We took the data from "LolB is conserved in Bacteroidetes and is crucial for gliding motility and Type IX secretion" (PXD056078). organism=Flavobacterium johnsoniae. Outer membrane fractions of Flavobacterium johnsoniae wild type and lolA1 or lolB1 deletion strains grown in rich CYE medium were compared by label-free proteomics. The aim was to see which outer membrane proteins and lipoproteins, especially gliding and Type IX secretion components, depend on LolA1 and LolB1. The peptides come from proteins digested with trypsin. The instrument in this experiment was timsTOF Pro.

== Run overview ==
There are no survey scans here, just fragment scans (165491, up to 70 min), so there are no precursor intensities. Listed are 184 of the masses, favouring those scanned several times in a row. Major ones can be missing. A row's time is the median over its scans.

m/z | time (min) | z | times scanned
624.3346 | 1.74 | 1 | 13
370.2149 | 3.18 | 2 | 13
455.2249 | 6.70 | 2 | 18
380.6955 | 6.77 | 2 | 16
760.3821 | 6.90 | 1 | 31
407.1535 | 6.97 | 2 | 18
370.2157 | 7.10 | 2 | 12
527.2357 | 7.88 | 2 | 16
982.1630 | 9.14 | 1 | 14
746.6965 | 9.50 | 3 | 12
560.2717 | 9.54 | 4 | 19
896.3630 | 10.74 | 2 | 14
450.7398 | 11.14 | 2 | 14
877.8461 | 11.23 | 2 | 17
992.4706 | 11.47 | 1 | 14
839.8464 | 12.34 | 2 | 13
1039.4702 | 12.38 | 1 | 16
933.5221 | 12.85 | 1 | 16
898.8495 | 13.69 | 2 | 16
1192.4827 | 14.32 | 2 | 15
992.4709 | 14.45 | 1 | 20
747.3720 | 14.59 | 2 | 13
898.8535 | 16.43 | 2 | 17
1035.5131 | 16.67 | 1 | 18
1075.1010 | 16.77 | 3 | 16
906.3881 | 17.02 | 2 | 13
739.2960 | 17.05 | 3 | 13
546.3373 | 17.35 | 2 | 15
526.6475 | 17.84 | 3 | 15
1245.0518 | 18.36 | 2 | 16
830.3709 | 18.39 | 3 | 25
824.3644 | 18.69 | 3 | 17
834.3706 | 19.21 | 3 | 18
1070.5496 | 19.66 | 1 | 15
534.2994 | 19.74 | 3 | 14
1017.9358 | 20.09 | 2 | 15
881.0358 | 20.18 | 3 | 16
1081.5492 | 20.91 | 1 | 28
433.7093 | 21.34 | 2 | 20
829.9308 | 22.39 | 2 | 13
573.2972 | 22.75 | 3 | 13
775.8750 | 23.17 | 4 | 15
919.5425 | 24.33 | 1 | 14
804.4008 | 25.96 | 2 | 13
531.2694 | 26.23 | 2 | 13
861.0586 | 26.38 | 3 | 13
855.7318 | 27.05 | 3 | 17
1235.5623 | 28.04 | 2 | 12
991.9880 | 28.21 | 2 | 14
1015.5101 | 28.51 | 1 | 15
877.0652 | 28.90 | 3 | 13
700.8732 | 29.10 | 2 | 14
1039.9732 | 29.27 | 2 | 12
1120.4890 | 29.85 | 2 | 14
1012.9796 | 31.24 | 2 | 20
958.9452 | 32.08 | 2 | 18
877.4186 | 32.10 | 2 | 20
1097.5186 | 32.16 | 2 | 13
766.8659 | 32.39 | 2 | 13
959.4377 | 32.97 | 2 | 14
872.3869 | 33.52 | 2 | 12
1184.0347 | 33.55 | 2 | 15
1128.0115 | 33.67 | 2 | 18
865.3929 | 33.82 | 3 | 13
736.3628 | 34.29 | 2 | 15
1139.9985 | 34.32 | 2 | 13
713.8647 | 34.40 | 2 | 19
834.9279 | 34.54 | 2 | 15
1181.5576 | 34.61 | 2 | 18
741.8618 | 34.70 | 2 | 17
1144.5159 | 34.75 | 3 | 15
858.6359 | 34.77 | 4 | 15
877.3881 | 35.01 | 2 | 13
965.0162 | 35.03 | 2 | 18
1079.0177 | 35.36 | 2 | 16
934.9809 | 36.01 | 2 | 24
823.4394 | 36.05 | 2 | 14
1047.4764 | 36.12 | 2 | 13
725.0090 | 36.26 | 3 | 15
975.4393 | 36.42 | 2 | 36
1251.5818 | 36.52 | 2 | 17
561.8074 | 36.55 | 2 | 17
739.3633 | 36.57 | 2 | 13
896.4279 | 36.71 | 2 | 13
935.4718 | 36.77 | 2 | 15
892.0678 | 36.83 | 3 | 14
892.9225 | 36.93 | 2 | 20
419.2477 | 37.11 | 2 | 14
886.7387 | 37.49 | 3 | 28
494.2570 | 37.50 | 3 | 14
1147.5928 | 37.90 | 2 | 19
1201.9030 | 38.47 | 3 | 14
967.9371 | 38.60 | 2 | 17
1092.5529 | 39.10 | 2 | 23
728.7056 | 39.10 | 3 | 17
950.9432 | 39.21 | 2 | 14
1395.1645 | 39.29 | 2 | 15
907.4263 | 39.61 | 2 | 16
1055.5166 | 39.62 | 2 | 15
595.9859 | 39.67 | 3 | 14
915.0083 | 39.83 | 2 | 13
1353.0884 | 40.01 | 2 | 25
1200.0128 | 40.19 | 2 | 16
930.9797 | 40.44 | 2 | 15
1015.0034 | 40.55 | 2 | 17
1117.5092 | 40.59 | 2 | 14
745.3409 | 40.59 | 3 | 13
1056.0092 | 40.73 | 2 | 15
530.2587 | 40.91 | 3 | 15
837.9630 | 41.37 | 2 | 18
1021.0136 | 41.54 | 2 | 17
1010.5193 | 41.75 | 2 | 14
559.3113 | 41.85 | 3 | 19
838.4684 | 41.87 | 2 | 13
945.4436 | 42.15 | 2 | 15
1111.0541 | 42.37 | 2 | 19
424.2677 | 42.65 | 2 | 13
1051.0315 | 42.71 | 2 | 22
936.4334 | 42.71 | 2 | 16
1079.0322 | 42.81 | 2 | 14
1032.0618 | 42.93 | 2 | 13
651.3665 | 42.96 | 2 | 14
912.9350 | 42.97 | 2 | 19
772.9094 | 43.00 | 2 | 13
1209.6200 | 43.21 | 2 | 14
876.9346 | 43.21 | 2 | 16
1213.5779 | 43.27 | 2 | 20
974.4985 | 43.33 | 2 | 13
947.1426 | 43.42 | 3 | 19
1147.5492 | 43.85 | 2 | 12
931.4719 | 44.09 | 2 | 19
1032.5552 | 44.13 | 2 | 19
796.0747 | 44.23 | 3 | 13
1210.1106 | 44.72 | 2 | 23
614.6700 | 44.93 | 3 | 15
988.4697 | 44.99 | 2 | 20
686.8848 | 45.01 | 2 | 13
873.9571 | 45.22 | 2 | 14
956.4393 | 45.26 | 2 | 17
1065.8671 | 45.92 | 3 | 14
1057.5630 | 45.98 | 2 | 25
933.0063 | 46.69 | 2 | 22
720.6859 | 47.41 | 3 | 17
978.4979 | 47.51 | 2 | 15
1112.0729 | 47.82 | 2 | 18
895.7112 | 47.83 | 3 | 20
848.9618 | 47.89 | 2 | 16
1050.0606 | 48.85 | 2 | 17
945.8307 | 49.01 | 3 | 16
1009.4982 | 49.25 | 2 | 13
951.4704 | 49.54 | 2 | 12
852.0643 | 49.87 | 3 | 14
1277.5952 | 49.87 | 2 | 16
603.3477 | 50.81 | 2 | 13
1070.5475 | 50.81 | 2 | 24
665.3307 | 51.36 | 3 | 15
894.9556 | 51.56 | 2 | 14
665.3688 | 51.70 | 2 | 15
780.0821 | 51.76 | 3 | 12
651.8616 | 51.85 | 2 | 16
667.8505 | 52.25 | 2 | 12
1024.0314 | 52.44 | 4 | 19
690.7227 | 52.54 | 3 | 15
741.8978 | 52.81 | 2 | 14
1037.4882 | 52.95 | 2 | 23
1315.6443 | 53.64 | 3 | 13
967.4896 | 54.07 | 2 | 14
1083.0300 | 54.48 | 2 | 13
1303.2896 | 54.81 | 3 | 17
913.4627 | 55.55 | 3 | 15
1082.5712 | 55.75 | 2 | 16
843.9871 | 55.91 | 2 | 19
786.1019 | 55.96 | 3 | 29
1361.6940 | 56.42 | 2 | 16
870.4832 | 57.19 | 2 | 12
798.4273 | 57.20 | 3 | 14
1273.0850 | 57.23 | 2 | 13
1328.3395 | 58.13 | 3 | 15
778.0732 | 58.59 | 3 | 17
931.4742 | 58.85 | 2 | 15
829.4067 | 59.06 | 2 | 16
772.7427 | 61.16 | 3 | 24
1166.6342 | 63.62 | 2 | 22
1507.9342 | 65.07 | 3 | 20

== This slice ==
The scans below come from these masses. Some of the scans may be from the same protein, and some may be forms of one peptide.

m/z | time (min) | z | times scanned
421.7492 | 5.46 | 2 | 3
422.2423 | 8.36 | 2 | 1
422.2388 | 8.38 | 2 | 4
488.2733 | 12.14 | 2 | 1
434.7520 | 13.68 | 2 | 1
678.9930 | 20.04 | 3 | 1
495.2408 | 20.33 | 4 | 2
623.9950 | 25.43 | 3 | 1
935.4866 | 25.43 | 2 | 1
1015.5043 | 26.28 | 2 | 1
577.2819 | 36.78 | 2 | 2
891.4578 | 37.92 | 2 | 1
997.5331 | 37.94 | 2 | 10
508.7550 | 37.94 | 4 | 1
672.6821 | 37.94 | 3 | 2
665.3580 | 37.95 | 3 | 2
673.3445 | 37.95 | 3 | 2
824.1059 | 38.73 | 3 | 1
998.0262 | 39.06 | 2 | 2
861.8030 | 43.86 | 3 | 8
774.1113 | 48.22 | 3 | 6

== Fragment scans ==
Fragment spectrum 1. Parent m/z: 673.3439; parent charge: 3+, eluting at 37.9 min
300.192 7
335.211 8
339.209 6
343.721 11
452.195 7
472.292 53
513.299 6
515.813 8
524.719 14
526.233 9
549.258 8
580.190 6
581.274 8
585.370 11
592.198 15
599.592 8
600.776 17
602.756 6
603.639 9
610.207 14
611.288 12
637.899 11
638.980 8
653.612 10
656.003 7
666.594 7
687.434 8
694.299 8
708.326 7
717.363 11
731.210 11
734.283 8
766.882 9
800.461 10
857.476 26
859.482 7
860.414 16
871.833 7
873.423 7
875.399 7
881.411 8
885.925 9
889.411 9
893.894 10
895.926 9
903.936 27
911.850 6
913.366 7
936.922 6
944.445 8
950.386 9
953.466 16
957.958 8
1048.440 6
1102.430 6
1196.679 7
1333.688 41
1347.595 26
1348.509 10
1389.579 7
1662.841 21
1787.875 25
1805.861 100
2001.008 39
Fragment annotation: 300.192 = b3, 339.209 = b4-H2O, 472.292 = y4, 585.370 = y5, 694.299 = b7, 800.461 = y7, 857.476 = y8, 944.445 = y18-NH3++, 1048.440 = b10, 1196.679 = y11, 1787.875 = y17-H2O, 1805.861 = y17
Proposed sequence: LVSGPESQPEIGNTLPLSR with an aluminium ion in place of three protons (+23.958 Da); the site is not settled (very likely)

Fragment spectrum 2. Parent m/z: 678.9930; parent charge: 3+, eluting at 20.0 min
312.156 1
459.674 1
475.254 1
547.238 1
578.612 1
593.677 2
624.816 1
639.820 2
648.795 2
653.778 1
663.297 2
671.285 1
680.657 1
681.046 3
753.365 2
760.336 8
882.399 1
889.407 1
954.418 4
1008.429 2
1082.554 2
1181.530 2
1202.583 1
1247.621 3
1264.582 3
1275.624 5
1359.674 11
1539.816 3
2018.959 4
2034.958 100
Fragment annotation: 475.254 = b9-NH3++, 753.365 = b7-NH3, 760.336 = y8, 889.407 = y17++, 954.418 = y9, 1247.621 = a11, 1275.624 = b11, 2034.958 = prec
Proposed sequence: TRPVAMNPVDH[+57.0215]PMGGGEGR (toss-up)

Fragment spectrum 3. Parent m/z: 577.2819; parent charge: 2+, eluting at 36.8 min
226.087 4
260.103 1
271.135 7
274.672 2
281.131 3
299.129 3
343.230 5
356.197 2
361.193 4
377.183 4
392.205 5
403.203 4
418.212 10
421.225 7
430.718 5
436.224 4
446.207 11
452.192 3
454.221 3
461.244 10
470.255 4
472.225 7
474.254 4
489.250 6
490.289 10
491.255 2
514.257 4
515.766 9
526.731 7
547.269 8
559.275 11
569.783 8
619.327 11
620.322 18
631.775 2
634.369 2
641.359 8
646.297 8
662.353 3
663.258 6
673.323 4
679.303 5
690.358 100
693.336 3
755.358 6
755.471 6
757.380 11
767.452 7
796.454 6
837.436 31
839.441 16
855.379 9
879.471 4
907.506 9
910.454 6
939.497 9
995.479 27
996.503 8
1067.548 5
Fragment annotation: 377.183 = AGTF internal, 446.207 = b5-H2O, 461.244 = FAQ[+0.9840]L internal, 489.250 = y9-H2O++, 490.289 = y4, 619.327 = y5, 646.297 = b7-H2O, 673.323 = y6-NH3, 690.358 = y6, 837.436 = y7, 995.479 = y9
Proposed sequence: SAGTFAQ[+0.9840]LMAR (very likely)

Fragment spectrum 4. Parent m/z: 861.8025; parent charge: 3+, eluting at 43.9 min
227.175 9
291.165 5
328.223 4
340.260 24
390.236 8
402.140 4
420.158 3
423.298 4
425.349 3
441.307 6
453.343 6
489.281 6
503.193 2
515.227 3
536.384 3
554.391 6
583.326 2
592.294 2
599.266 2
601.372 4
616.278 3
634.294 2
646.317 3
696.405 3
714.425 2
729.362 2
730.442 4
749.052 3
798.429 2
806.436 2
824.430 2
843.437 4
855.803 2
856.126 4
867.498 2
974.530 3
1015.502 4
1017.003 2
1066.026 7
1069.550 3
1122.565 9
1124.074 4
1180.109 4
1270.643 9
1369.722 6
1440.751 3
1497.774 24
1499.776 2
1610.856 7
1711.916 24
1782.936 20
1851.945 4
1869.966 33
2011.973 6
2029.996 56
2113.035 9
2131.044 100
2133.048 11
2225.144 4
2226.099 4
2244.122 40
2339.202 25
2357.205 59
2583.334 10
Fragment annotation: 227.175 = b2, 291.165 = y3, 328.223 = LLT internal, 340.260 = b3, 390.236 = y4, 420.158 = TC[+57.0215]SA internal, 425.349 = a4, 441.307 = ILLT internal, 453.343 = b4, 536.384 = b5-H2O, 554.391 = b5, 696.405 = b6-H2O, 714.425 = b6, 730.442 = y7, 855.803 = prec-H2O+++, 856.126 = prec-NH3+++, 867.498 = y8, 1015.502 = y20++, 1066.026 = y21++, 1069.550 = y10, 1122.565 = y22++, 1270.643 = y12, 1369.722 = y13, 1440.751 = y14, 1497.774 = y15, 1610.856 = y16, 1711.916 = y17, 1782.936 = y18, 1851.945 = y19-H2O, 1869.966 = y19, 2011.973 = y20-H2O, 2029.996 = y20, 2113.035 = y21-H2O, 2131.044 = y21, 2226.099 = y22-H2O, 2244.122 = y22, 2339.202 = y23-H2O, 2357.205 = y23
Proposed sequence: LILLTC[+57.0215]SATIGAVSNSDHQLVVSGK (near certain)

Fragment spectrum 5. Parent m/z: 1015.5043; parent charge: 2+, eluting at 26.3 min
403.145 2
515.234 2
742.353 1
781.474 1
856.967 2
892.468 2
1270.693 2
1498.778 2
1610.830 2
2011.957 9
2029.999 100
Fragment annotation: 515.234 = b5-H2O, 742.353 = b8-H2O, 1610.830 = y16, 2029.999 = prec
Proposed sequence: C[+57.0215]SATIGAVSNSDHQLVVSGK (toss-up)

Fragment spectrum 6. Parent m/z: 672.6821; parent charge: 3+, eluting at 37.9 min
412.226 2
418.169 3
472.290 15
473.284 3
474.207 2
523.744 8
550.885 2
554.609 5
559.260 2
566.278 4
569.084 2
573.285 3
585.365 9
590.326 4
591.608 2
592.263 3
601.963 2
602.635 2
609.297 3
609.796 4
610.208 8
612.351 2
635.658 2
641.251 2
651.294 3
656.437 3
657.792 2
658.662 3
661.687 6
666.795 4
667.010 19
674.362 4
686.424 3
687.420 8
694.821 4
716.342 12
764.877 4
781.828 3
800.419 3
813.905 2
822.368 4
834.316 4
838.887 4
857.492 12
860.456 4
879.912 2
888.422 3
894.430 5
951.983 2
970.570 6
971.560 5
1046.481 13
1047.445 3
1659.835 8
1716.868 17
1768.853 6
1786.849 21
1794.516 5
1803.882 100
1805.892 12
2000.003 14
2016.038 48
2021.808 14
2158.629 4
Compared with scan 1, the neutral mass is about 1.99 Da lighter. Recurring here: that scan's y4, y5 and y8. Moved by the same mass: that scan's y17 to 1803.882.
Fragment annotation: 472.290 = y4, 585.365 = y5, 590.326 = y11-NH3++, 667.010 = prec-NH3+++, 686.424 = y6, 857.492 = y8, 951.983 = y18++, 970.570 = y9, 1046.481 = b10, 1659.835 = y15, 1716.868 = y16, 1786.849 = y17-NH3, 1803.882 = y17, 2016.038 = prec
Proposed sequence: LVSGPESQPEIGNTLPLSR, carrying a sodium ion in place of a proton (+21.982 Da) at an undetermined site (very likely)

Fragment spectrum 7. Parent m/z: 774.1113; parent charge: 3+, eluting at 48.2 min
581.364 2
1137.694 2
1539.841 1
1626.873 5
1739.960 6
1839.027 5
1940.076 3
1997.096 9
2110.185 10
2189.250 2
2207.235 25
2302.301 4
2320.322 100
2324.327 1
Fragment annotation: 581.364 = b6, 1137.694 = y11, 1539.841 = y14, 1626.873 = y15, 1739.960 = y16, 1839.027 = y17, 1940.076 = y18, 1997.096 = y19, 2110.185 = y20, 2207.235 = y21, 2320.322 = prec
Proposed sequence: IPLGTVISC[+57.0215]IELRPGQGAVIAR (very likely)

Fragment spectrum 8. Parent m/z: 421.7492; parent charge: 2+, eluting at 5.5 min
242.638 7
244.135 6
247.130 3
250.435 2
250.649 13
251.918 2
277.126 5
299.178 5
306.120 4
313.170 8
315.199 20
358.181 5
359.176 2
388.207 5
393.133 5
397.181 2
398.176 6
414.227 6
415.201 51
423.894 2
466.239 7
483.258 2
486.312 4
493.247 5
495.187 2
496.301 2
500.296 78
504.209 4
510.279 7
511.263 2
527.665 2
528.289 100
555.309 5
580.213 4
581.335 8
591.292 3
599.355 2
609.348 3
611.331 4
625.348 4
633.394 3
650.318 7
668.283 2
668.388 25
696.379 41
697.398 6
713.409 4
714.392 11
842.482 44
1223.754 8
Fragment annotation: 313.170 = b6++, 315.199 = y3, 358.181 = b3, 398.176 = b4-NH3, 415.201 = b4, 500.296 = a5, 510.279 = b5-H2O, 511.263 = b5-NH3, 528.289 = b5, 599.355 = y6, 625.348 = b6, 696.379 = b7, 842.482 = prec
Proposed sequence: SRNGLPAK (very likely)

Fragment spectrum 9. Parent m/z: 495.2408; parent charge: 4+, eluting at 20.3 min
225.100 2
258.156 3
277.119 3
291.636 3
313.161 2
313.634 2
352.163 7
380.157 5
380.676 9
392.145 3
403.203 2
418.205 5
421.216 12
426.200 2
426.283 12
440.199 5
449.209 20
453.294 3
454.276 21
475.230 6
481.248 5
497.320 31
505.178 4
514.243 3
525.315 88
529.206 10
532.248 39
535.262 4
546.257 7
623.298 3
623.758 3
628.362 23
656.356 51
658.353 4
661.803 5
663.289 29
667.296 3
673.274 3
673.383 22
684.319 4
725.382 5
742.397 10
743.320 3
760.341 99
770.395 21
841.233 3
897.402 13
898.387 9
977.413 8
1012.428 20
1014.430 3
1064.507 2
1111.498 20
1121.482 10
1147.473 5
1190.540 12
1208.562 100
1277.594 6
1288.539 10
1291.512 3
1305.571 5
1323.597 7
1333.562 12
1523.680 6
Fragment annotation: 258.156 = b2, 352.163 = VDH internal, 380.676 = y8++, 418.205 = y4, 426.200 = NPVD internal, 426.283 = a4, 440.199 = y9-H2O++, 449.209 = y9++, 454.276 = b4, 475.230 = y5, 497.320 = a5, 514.243 = y6-H2O, 525.315 = b5, 529.206 = PMGGGE internal, 532.248 = y6, 628.362 = a6, 656.356 = b6, 661.803 = y13++, 663.289 = y7, 743.320 = y8-NH3, 760.341 = y8, 770.395 = b7, 897.402 = y9, 1012.428 = y10, 1111.498 = y11, 1190.540 = y12-H2O, 1305.571 = y13-NH3
Proposed sequence: TRPVAMNPVDHPMGGGEGR (near certain)

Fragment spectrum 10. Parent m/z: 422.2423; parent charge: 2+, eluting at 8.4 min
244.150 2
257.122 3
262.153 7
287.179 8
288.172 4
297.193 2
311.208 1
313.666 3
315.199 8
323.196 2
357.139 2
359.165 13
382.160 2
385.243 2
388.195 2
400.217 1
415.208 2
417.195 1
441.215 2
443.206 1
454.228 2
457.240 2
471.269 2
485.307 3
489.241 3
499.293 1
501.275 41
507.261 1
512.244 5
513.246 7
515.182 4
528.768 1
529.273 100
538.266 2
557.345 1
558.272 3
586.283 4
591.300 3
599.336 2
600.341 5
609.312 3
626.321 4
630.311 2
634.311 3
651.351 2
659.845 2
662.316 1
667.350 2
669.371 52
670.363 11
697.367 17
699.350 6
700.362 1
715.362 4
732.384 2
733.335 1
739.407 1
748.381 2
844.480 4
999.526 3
Relative to scan 8, the neutral mass is about 0.99 Da heavier. The peaks in common include scan 8's y3. Moved by the same mass, divided by the ion's charge: that scan's b3 to 359.165, b5 to 529.273, b6 to 626.321, b6++ to 313.666, b7 to 697.367.
Fragment annotation: 297.193 = y3-H2O, 313.666 = b6++, 315.199 = y3, 359.165 = b3, 485.307 = y5, 501.275 = a5, 512.244 = b5-NH3, 529.273 = b5, 600.341 = y6, 626.321 = b6, 669.371 = a7, 697.367 = b7, 739.407 = y7-NH3
Proposed sequence: SRN[+0.9840]GLPAK (very likely)

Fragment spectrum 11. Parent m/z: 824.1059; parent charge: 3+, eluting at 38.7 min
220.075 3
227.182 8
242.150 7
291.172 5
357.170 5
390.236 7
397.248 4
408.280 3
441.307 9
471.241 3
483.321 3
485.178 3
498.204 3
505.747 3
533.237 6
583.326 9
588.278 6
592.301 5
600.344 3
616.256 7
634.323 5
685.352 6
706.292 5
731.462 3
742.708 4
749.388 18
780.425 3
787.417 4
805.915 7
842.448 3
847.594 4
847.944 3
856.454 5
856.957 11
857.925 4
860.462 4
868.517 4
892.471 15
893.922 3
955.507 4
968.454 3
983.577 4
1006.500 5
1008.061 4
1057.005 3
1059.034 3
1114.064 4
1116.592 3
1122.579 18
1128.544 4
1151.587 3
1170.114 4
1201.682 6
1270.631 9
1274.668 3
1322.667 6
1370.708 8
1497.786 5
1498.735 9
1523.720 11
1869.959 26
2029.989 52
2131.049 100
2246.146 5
Compared with scan 4, this peptide measures about 113.09 Da lighter. Shared peaks include that scan's y3, y4, y12, y15, y19, y20, y21 and y22++. Shifted by that mass: that scan's b5 to 441.307 (b4 here).
Fragment annotation: 242.150 = QL internal, 291.172 = y3, 390.236 = y4, 441.307 = b4, 583.326 = b5-H2O, 592.301 = y11++, 685.352 = y13++, 749.388 = y15++, 805.915 = y16++, 842.448 = b8-H2O, 847.944 = y17-NH3++, 856.454 = y17++, 860.462 = b8, 1006.500 = y20-H2O++, 1057.005 = y21-H2O++, 1114.064 = y22-NH3++, 1122.579 = y22++, 1170.114 = y23-H2O++, 1270.631 = y12, 1497.786 = y15, 1869.959 = y19, 2029.989 = y20, 2131.049 = y21
Proposed sequence: ILLTC[+57.0215]SATIGAVSNSDHQLVVSGK (near certain)

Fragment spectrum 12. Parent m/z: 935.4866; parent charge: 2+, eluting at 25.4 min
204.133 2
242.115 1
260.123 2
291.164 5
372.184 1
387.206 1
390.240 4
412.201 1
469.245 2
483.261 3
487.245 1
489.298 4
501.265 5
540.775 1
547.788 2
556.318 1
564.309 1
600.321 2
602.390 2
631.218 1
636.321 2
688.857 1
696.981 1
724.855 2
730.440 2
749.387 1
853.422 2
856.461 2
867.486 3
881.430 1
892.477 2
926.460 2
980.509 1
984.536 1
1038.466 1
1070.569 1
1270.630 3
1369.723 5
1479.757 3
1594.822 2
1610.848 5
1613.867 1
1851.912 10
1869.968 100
Against scan 11, this peptide measures about 600.34 Da lighter. The peaks in common include scan 11's y3, y4, y12, y15++ and y17++. Shifted by that mass: scan 11's b8 to 260.123 (b3 here).
Fragment annotation: 204.133 = y2, 242.115 = b3-H2O, 260.123 = b3, 291.164 = y3, 372.184 = AVSN internal, 390.240 = y4, 483.261 = b6-H2O, 489.298 = y5, 501.265 = b6, 602.390 = y6, 730.440 = y7, 749.387 = y15++, 853.422 = b18-H2O++, 856.461 = y17++, 1270.630 = y12, 1369.723 = y13, 1479.757 = y15-H2O, 1610.848 = y16, 1869.968 = prec
Proposed sequence: SATIGAVSNSDHQLVVSGK (near certain)

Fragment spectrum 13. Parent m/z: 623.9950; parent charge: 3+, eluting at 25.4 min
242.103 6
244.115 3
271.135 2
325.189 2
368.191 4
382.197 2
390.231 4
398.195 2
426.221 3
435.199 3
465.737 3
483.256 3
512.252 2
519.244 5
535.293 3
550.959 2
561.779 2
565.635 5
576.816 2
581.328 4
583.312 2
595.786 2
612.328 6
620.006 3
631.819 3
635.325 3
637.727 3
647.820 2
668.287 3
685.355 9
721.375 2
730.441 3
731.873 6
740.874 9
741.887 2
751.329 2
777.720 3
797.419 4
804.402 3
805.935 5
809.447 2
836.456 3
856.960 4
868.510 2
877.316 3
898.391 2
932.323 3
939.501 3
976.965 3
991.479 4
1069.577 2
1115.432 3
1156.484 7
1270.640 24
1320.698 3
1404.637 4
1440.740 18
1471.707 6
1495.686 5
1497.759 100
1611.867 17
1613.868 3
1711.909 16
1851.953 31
The same neutral mass as scan 12, at another charge and at about the same time. The peaks in common include scan 12's y4, y7 and y12.
Fragment annotation: 390.231 = y4, 483.256 = b6-H2O, 535.293 = y10++, 583.312 = y11-H2O++, 685.355 = y13++, 730.441 = y7, 731.873 = b15-H2O++, 740.874 = b15++, 797.419 = y16-NH3++, 805.935 = y16++, 1069.577 = y10, 1270.640 = y12, 1440.740 = y14, 1497.759 = y15, 1711.909 = y17
Proposed sequence: SATIGAVSNSDHQLVVSGK (near certain)

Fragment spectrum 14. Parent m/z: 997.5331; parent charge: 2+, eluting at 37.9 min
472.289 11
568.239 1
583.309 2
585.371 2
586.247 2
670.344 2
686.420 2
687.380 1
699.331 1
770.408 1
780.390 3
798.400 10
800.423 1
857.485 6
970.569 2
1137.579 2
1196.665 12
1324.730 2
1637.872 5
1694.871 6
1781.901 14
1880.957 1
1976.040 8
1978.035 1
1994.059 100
Against scan 6, this peptide measures about 21.97 Da lighter. Recurring here: scan 6's y4, y5, y6, y8 and y9. Shifted by that mass: scan 6's y16 to 1694.871, y17 to 1781.901.
Fragment annotation: 472.289 = y4, 583.309 = b6, 585.371 = y5, 670.344 = b7, 686.420 = y6, 770.408 = a8, 780.390 = b8-H2O, 798.400 = b8, 857.485 = y8, 970.569 = y9, 1137.579 = b11, 1196.665 = y11, 1324.730 = y12, 1694.871 = y16, 1781.901 = y17, 1880.957 = y18, 1994.059 = prec
Proposed sequence: LVSGPESQPEIGNTLPLSR (near certain)

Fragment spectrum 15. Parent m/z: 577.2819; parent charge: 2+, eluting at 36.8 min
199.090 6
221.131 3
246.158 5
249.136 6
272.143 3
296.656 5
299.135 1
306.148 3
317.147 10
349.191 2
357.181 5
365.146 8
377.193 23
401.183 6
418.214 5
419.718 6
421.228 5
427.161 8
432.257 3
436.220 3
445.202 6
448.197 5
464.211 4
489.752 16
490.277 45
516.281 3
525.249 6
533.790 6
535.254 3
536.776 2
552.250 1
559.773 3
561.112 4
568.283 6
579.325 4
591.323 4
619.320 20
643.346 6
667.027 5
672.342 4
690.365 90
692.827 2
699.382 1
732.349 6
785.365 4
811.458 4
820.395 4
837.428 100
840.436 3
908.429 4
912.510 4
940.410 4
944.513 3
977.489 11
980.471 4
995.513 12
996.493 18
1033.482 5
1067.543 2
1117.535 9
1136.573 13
The same precursor as scan 3 and at about the same time. The peaks in common include scan 3's y4, y5, y6 and y7.
Fragment annotation: 246.158 = y2, 299.135 = b4-H2O, 306.148 = GTF internal, 317.147 = b4, 377.193 = y3, 436.220 = a5, 464.211 = b5, 490.277 = y4, 525.249 = y10-NH3++, 535.254 = b6, 568.283 = prec-H2O++, 619.320 = y5, 690.365 = y6, 820.395 = y7-NH3, 837.428 = y7, 908.429 = b9, 977.489 = y9-H2O, 995.513 = y9
Proposed sequence: SAGTFAQ[+0.9840]LMAR (very likely)

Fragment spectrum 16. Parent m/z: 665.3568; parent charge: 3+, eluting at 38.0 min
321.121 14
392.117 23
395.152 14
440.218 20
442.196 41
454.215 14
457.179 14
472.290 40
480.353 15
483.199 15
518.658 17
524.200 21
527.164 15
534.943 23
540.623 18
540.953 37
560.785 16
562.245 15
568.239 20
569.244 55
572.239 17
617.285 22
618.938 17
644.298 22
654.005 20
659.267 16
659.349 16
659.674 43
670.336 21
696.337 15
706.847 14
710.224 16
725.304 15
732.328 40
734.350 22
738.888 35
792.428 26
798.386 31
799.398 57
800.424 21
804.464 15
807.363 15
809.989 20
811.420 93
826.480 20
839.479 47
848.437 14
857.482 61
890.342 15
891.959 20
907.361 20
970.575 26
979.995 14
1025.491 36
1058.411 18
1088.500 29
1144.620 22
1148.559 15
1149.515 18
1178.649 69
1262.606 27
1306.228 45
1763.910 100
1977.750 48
The same neutral mass as scan 14, at another charge and at about the same time. The peaks in common include scan 14's b7, b8, y4, y8 and y9.
Fragment annotation: 472.290 = y4, 659.349 = prec-H2O+++, 659.674 = prec-NH3+++, 670.336 = b7, 798.386 = b8, 839.479 = y8-H2O, 857.482 = y8, 970.575 = y9, 1178.649 = y11-H2O, 1763.910 = y17-H2O
Proposed sequence: LVSGPESQPEIGNTLPLSR (very likely)

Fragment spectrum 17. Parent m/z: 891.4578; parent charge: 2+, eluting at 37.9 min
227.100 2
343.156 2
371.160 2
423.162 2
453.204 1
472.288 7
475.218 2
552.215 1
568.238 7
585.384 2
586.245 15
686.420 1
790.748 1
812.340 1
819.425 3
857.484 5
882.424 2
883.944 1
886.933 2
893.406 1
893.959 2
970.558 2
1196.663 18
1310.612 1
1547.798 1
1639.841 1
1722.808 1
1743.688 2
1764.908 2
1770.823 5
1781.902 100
Against scan 16, this peptide measures about 212.15 Da lighter. The peaks in common include that scan's y4, y8 and y9. Moved by the same mass: scan 16's b8 to 586.245 (b6 here).
Fragment annotation: 371.160 = b4, 472.288 = y4, 568.238 = b6-H2O, 586.245 = b6, 686.420 = y6, 812.340 = b8, 819.425 = y15++, 857.484 = y8, 970.558 = y9, 1196.663 = y11, 1310.612 = b13, 1781.902 = prec
Proposed sequence: SGPESQPEIGNTLPLSR (very likely)

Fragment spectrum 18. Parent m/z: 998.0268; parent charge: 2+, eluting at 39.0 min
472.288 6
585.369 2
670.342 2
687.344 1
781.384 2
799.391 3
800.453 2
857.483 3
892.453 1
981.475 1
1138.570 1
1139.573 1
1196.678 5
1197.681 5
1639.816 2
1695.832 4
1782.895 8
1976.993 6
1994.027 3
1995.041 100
Against scan 14, the neutral mass is about 0.99 Da heavier. The peaks in common include scan 14's b7, y4, y5, y8 and y11. Moved by the same mass: that scan's b8 to 799.391, b11 to 1138.570, y16 to 1695.832, y17 to 1782.895.
Fragment annotation: 472.288 = y4, 585.369 = y5, 670.342 = b7, 781.384 = b8-H2O, 799.391 = b8, 800.453 = y7, 857.483 = y8, 1138.570 = b11, 1139.573 = b11 isotope, 1196.678 = y11, 1197.681 = y11 isotope, 1695.832 = y16, 1782.895 = y17, 1995.041 = prec
Proposed sequence: LVSGPESQ[+0.9840]PEIGNTLPLSR (very likely)

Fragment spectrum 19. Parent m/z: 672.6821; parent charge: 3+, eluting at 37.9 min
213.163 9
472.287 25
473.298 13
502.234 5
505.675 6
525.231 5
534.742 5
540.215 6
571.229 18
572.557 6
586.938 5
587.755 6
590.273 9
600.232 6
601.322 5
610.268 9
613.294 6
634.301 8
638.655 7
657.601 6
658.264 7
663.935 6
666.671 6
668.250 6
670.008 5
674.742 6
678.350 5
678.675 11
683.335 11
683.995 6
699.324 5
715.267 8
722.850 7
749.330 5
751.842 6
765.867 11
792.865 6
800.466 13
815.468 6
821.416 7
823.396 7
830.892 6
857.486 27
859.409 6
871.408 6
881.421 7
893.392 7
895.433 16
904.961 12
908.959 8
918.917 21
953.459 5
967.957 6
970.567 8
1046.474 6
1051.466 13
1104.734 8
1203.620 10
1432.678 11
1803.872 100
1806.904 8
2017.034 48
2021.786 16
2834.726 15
Fragment annotation: 213.163 = b2, 472.287 = y4, 666.671 = prec-H2O+++, 800.466 = y7, 821.416 = y15-H2O++, 857.486 = y8, 970.567 = y9, 1046.474 = b10, 1803.872 = y17
Proposed sequence: LVSGPESQPEIGNTLPLSR with a sodium ion in place of a proton (+21.982 Da); the site is not settled (toss-up)

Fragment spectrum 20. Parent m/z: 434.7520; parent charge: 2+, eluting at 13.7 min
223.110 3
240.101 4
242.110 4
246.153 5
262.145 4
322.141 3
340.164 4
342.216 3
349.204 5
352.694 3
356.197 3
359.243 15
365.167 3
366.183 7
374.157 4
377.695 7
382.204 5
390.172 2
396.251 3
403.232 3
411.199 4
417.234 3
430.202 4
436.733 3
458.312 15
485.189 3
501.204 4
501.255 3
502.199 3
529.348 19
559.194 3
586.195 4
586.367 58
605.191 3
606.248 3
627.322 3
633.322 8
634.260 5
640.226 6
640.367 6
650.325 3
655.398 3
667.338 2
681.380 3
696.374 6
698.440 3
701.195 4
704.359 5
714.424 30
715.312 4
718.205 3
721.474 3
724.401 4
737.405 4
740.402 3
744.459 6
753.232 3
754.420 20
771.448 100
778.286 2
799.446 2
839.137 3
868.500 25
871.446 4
Fragment annotation: 246.153 = y2, 340.164 = b4, 342.216 = y3-NH3, 349.204 = y7-NH3++, 359.243 = y3, 411.199 = b5, 458.312 = y4, 529.348 = y5, 586.367 = y6, 714.424 = y7, 754.420 = y8-NH3, 771.448 = y8, 868.500 = prec
Proposed sequence: PGQGAVIAR (near certain)

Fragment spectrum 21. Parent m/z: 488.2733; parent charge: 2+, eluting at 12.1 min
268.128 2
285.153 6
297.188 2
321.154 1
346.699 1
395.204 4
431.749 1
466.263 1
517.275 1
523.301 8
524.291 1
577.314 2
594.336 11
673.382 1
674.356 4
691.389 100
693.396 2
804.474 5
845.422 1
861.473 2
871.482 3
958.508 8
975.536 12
Fragment annotation: 268.128 = b3-NH3, 285.153 = b3, 321.154 = y2-NH3, 395.204 = y3, 517.275 = PAKGY internal, 523.301 = y4, 577.314 = y5-NH3, 594.336 = y5, 674.356 = y6-NH3, 691.389 = y6, 804.474 = y7, 975.536 = prec
Proposed sequence: NGLPAKGYR (near certain)

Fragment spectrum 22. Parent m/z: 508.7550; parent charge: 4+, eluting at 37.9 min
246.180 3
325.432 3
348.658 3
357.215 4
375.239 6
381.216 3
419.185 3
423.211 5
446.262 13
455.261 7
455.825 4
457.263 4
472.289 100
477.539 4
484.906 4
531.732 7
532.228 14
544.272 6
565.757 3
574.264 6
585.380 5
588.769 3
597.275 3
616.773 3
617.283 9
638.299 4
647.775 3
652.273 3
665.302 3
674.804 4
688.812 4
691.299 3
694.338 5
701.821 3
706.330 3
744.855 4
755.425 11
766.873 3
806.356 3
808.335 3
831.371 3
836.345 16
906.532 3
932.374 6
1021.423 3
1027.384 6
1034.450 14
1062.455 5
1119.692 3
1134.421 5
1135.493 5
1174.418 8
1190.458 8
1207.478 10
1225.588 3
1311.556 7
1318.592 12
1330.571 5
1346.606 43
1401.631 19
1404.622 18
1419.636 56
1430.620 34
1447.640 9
Fragment annotation: 357.215 = b4, 375.239 = y3, 455.261 = y4-NH3, 472.289 = y4, 585.380 = y5, 836.345 = b8, 1034.450 = a10, 1062.455 = b10, 1346.606 = b13, 1430.620 = b14-NH3, 1447.640 = b14
Proposed sequence: LVSGPESQPEIGNTLPLSR, carrying a calcium ion in place of two protons (+37.947 Da) at an undetermined site (toss-up)

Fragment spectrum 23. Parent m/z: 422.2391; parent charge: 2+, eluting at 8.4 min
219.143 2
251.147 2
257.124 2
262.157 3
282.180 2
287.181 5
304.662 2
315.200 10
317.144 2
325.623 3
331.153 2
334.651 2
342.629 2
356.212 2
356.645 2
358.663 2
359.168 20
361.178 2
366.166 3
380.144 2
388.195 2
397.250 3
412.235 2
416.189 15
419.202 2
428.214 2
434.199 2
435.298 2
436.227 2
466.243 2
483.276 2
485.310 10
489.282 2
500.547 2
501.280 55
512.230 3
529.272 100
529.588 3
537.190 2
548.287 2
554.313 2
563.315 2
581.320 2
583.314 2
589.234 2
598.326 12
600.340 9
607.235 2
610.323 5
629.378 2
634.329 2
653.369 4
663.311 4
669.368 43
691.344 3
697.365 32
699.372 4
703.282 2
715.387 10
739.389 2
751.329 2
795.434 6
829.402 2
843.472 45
Same precursor as scan 10 and at about the same time. Recurring here: that scan's b3, b5, b7, y3, y5 and y6.
Fragment annotation: 282.180 = LPA internal, 304.662 = b6-H2O++, 315.200 = y3, 359.168 = b3, 388.195 = a4, 416.189 = b4, 485.310 = y5, 501.280 = a5, 529.272 = b5, 583.314 = y6-NH3, 600.340 = y6, 669.368 = a7, 697.365 = b7, 843.472 = prec
Proposed sequence: SRN[+0.9840]GLPAK (near certain)

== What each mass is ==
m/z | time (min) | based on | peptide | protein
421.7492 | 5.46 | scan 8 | SRNGLPAK | rplB
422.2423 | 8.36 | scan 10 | SRN[+0.9840]GLPAK | rplB
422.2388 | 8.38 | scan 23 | SRN[+0.9840]GLPAK | rplB
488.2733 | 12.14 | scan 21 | NGLPAKGYR | rplB
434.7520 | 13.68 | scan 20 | PGQGAVIAR | rplB
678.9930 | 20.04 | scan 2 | TRPVAMNPVDH[+57.0215]PMGGGEGR (only a guess) | rplB, if the peptide is right
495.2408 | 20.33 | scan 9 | TRPVAMNPVDHPMGGGEGR | rplB
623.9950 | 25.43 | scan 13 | SATIGAVSNSDHQLVVSGK | rplB
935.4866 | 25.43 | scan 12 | SATIGAVSNSDHQLVVSGK | rplB
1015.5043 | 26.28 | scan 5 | C[+57.0215]SATIGAVSNSDHQLVVSGK (uncertain) | rplB, if the peptide is right
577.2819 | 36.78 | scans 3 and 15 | SAGTFAQ[+0.9840]LMAR | rplB
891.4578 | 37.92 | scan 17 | SGPESQPEIGNTLPLSR | rplB
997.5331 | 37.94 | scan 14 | LVSGPESQPEIGNTLPLSR | rplB
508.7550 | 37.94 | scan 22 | LVSGPESQPEIGNTLPLSR + a calcium ion in place of two protons (+37.947 Da) (site open) (only a guess) | rplB, if the peptide is right
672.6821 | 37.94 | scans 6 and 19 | LVSGPESQPEIGNTLPLSR with a sodium ion in place of a proton (+21.982 Da) (unlocalised) | rplB
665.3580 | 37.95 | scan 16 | LVSGPESQPEIGNTLPLSR | rplB
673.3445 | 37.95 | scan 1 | LVSGPESQPEIGNTLPLSR and an aluminium ion in place of three protons (+23.958 Da), position not fixed by the fragments | rplB
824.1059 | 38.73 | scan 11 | ILLTC[+57.0215]SATIGAVSNSDHQLVVSGK | rplB
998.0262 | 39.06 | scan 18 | LVSGPESQ[+0.9840]PEIGNTLPLSR | rplB
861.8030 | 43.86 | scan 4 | LILLTC[+57.0215]SATIGAVSNSDHQLVVSGK | rplB
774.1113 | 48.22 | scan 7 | IPLGTVISC[+57.0215]IELRPGQGAVIAR | rplB

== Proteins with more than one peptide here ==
- Scans 1, 3, 4, 6, 7, 8, 9, 10, 11, 12, 13, 14, 15, 16, 17, 18, 20, 21 and 23: 11 peptides of Large ribosomal subunit protein uL2 (rplB, A5FMZ7). These scans cover residues 116-167, 183-207, 220-238 and 246-256 of its 274 residues. Scans 2, 5, 19 and 22 may belong here too.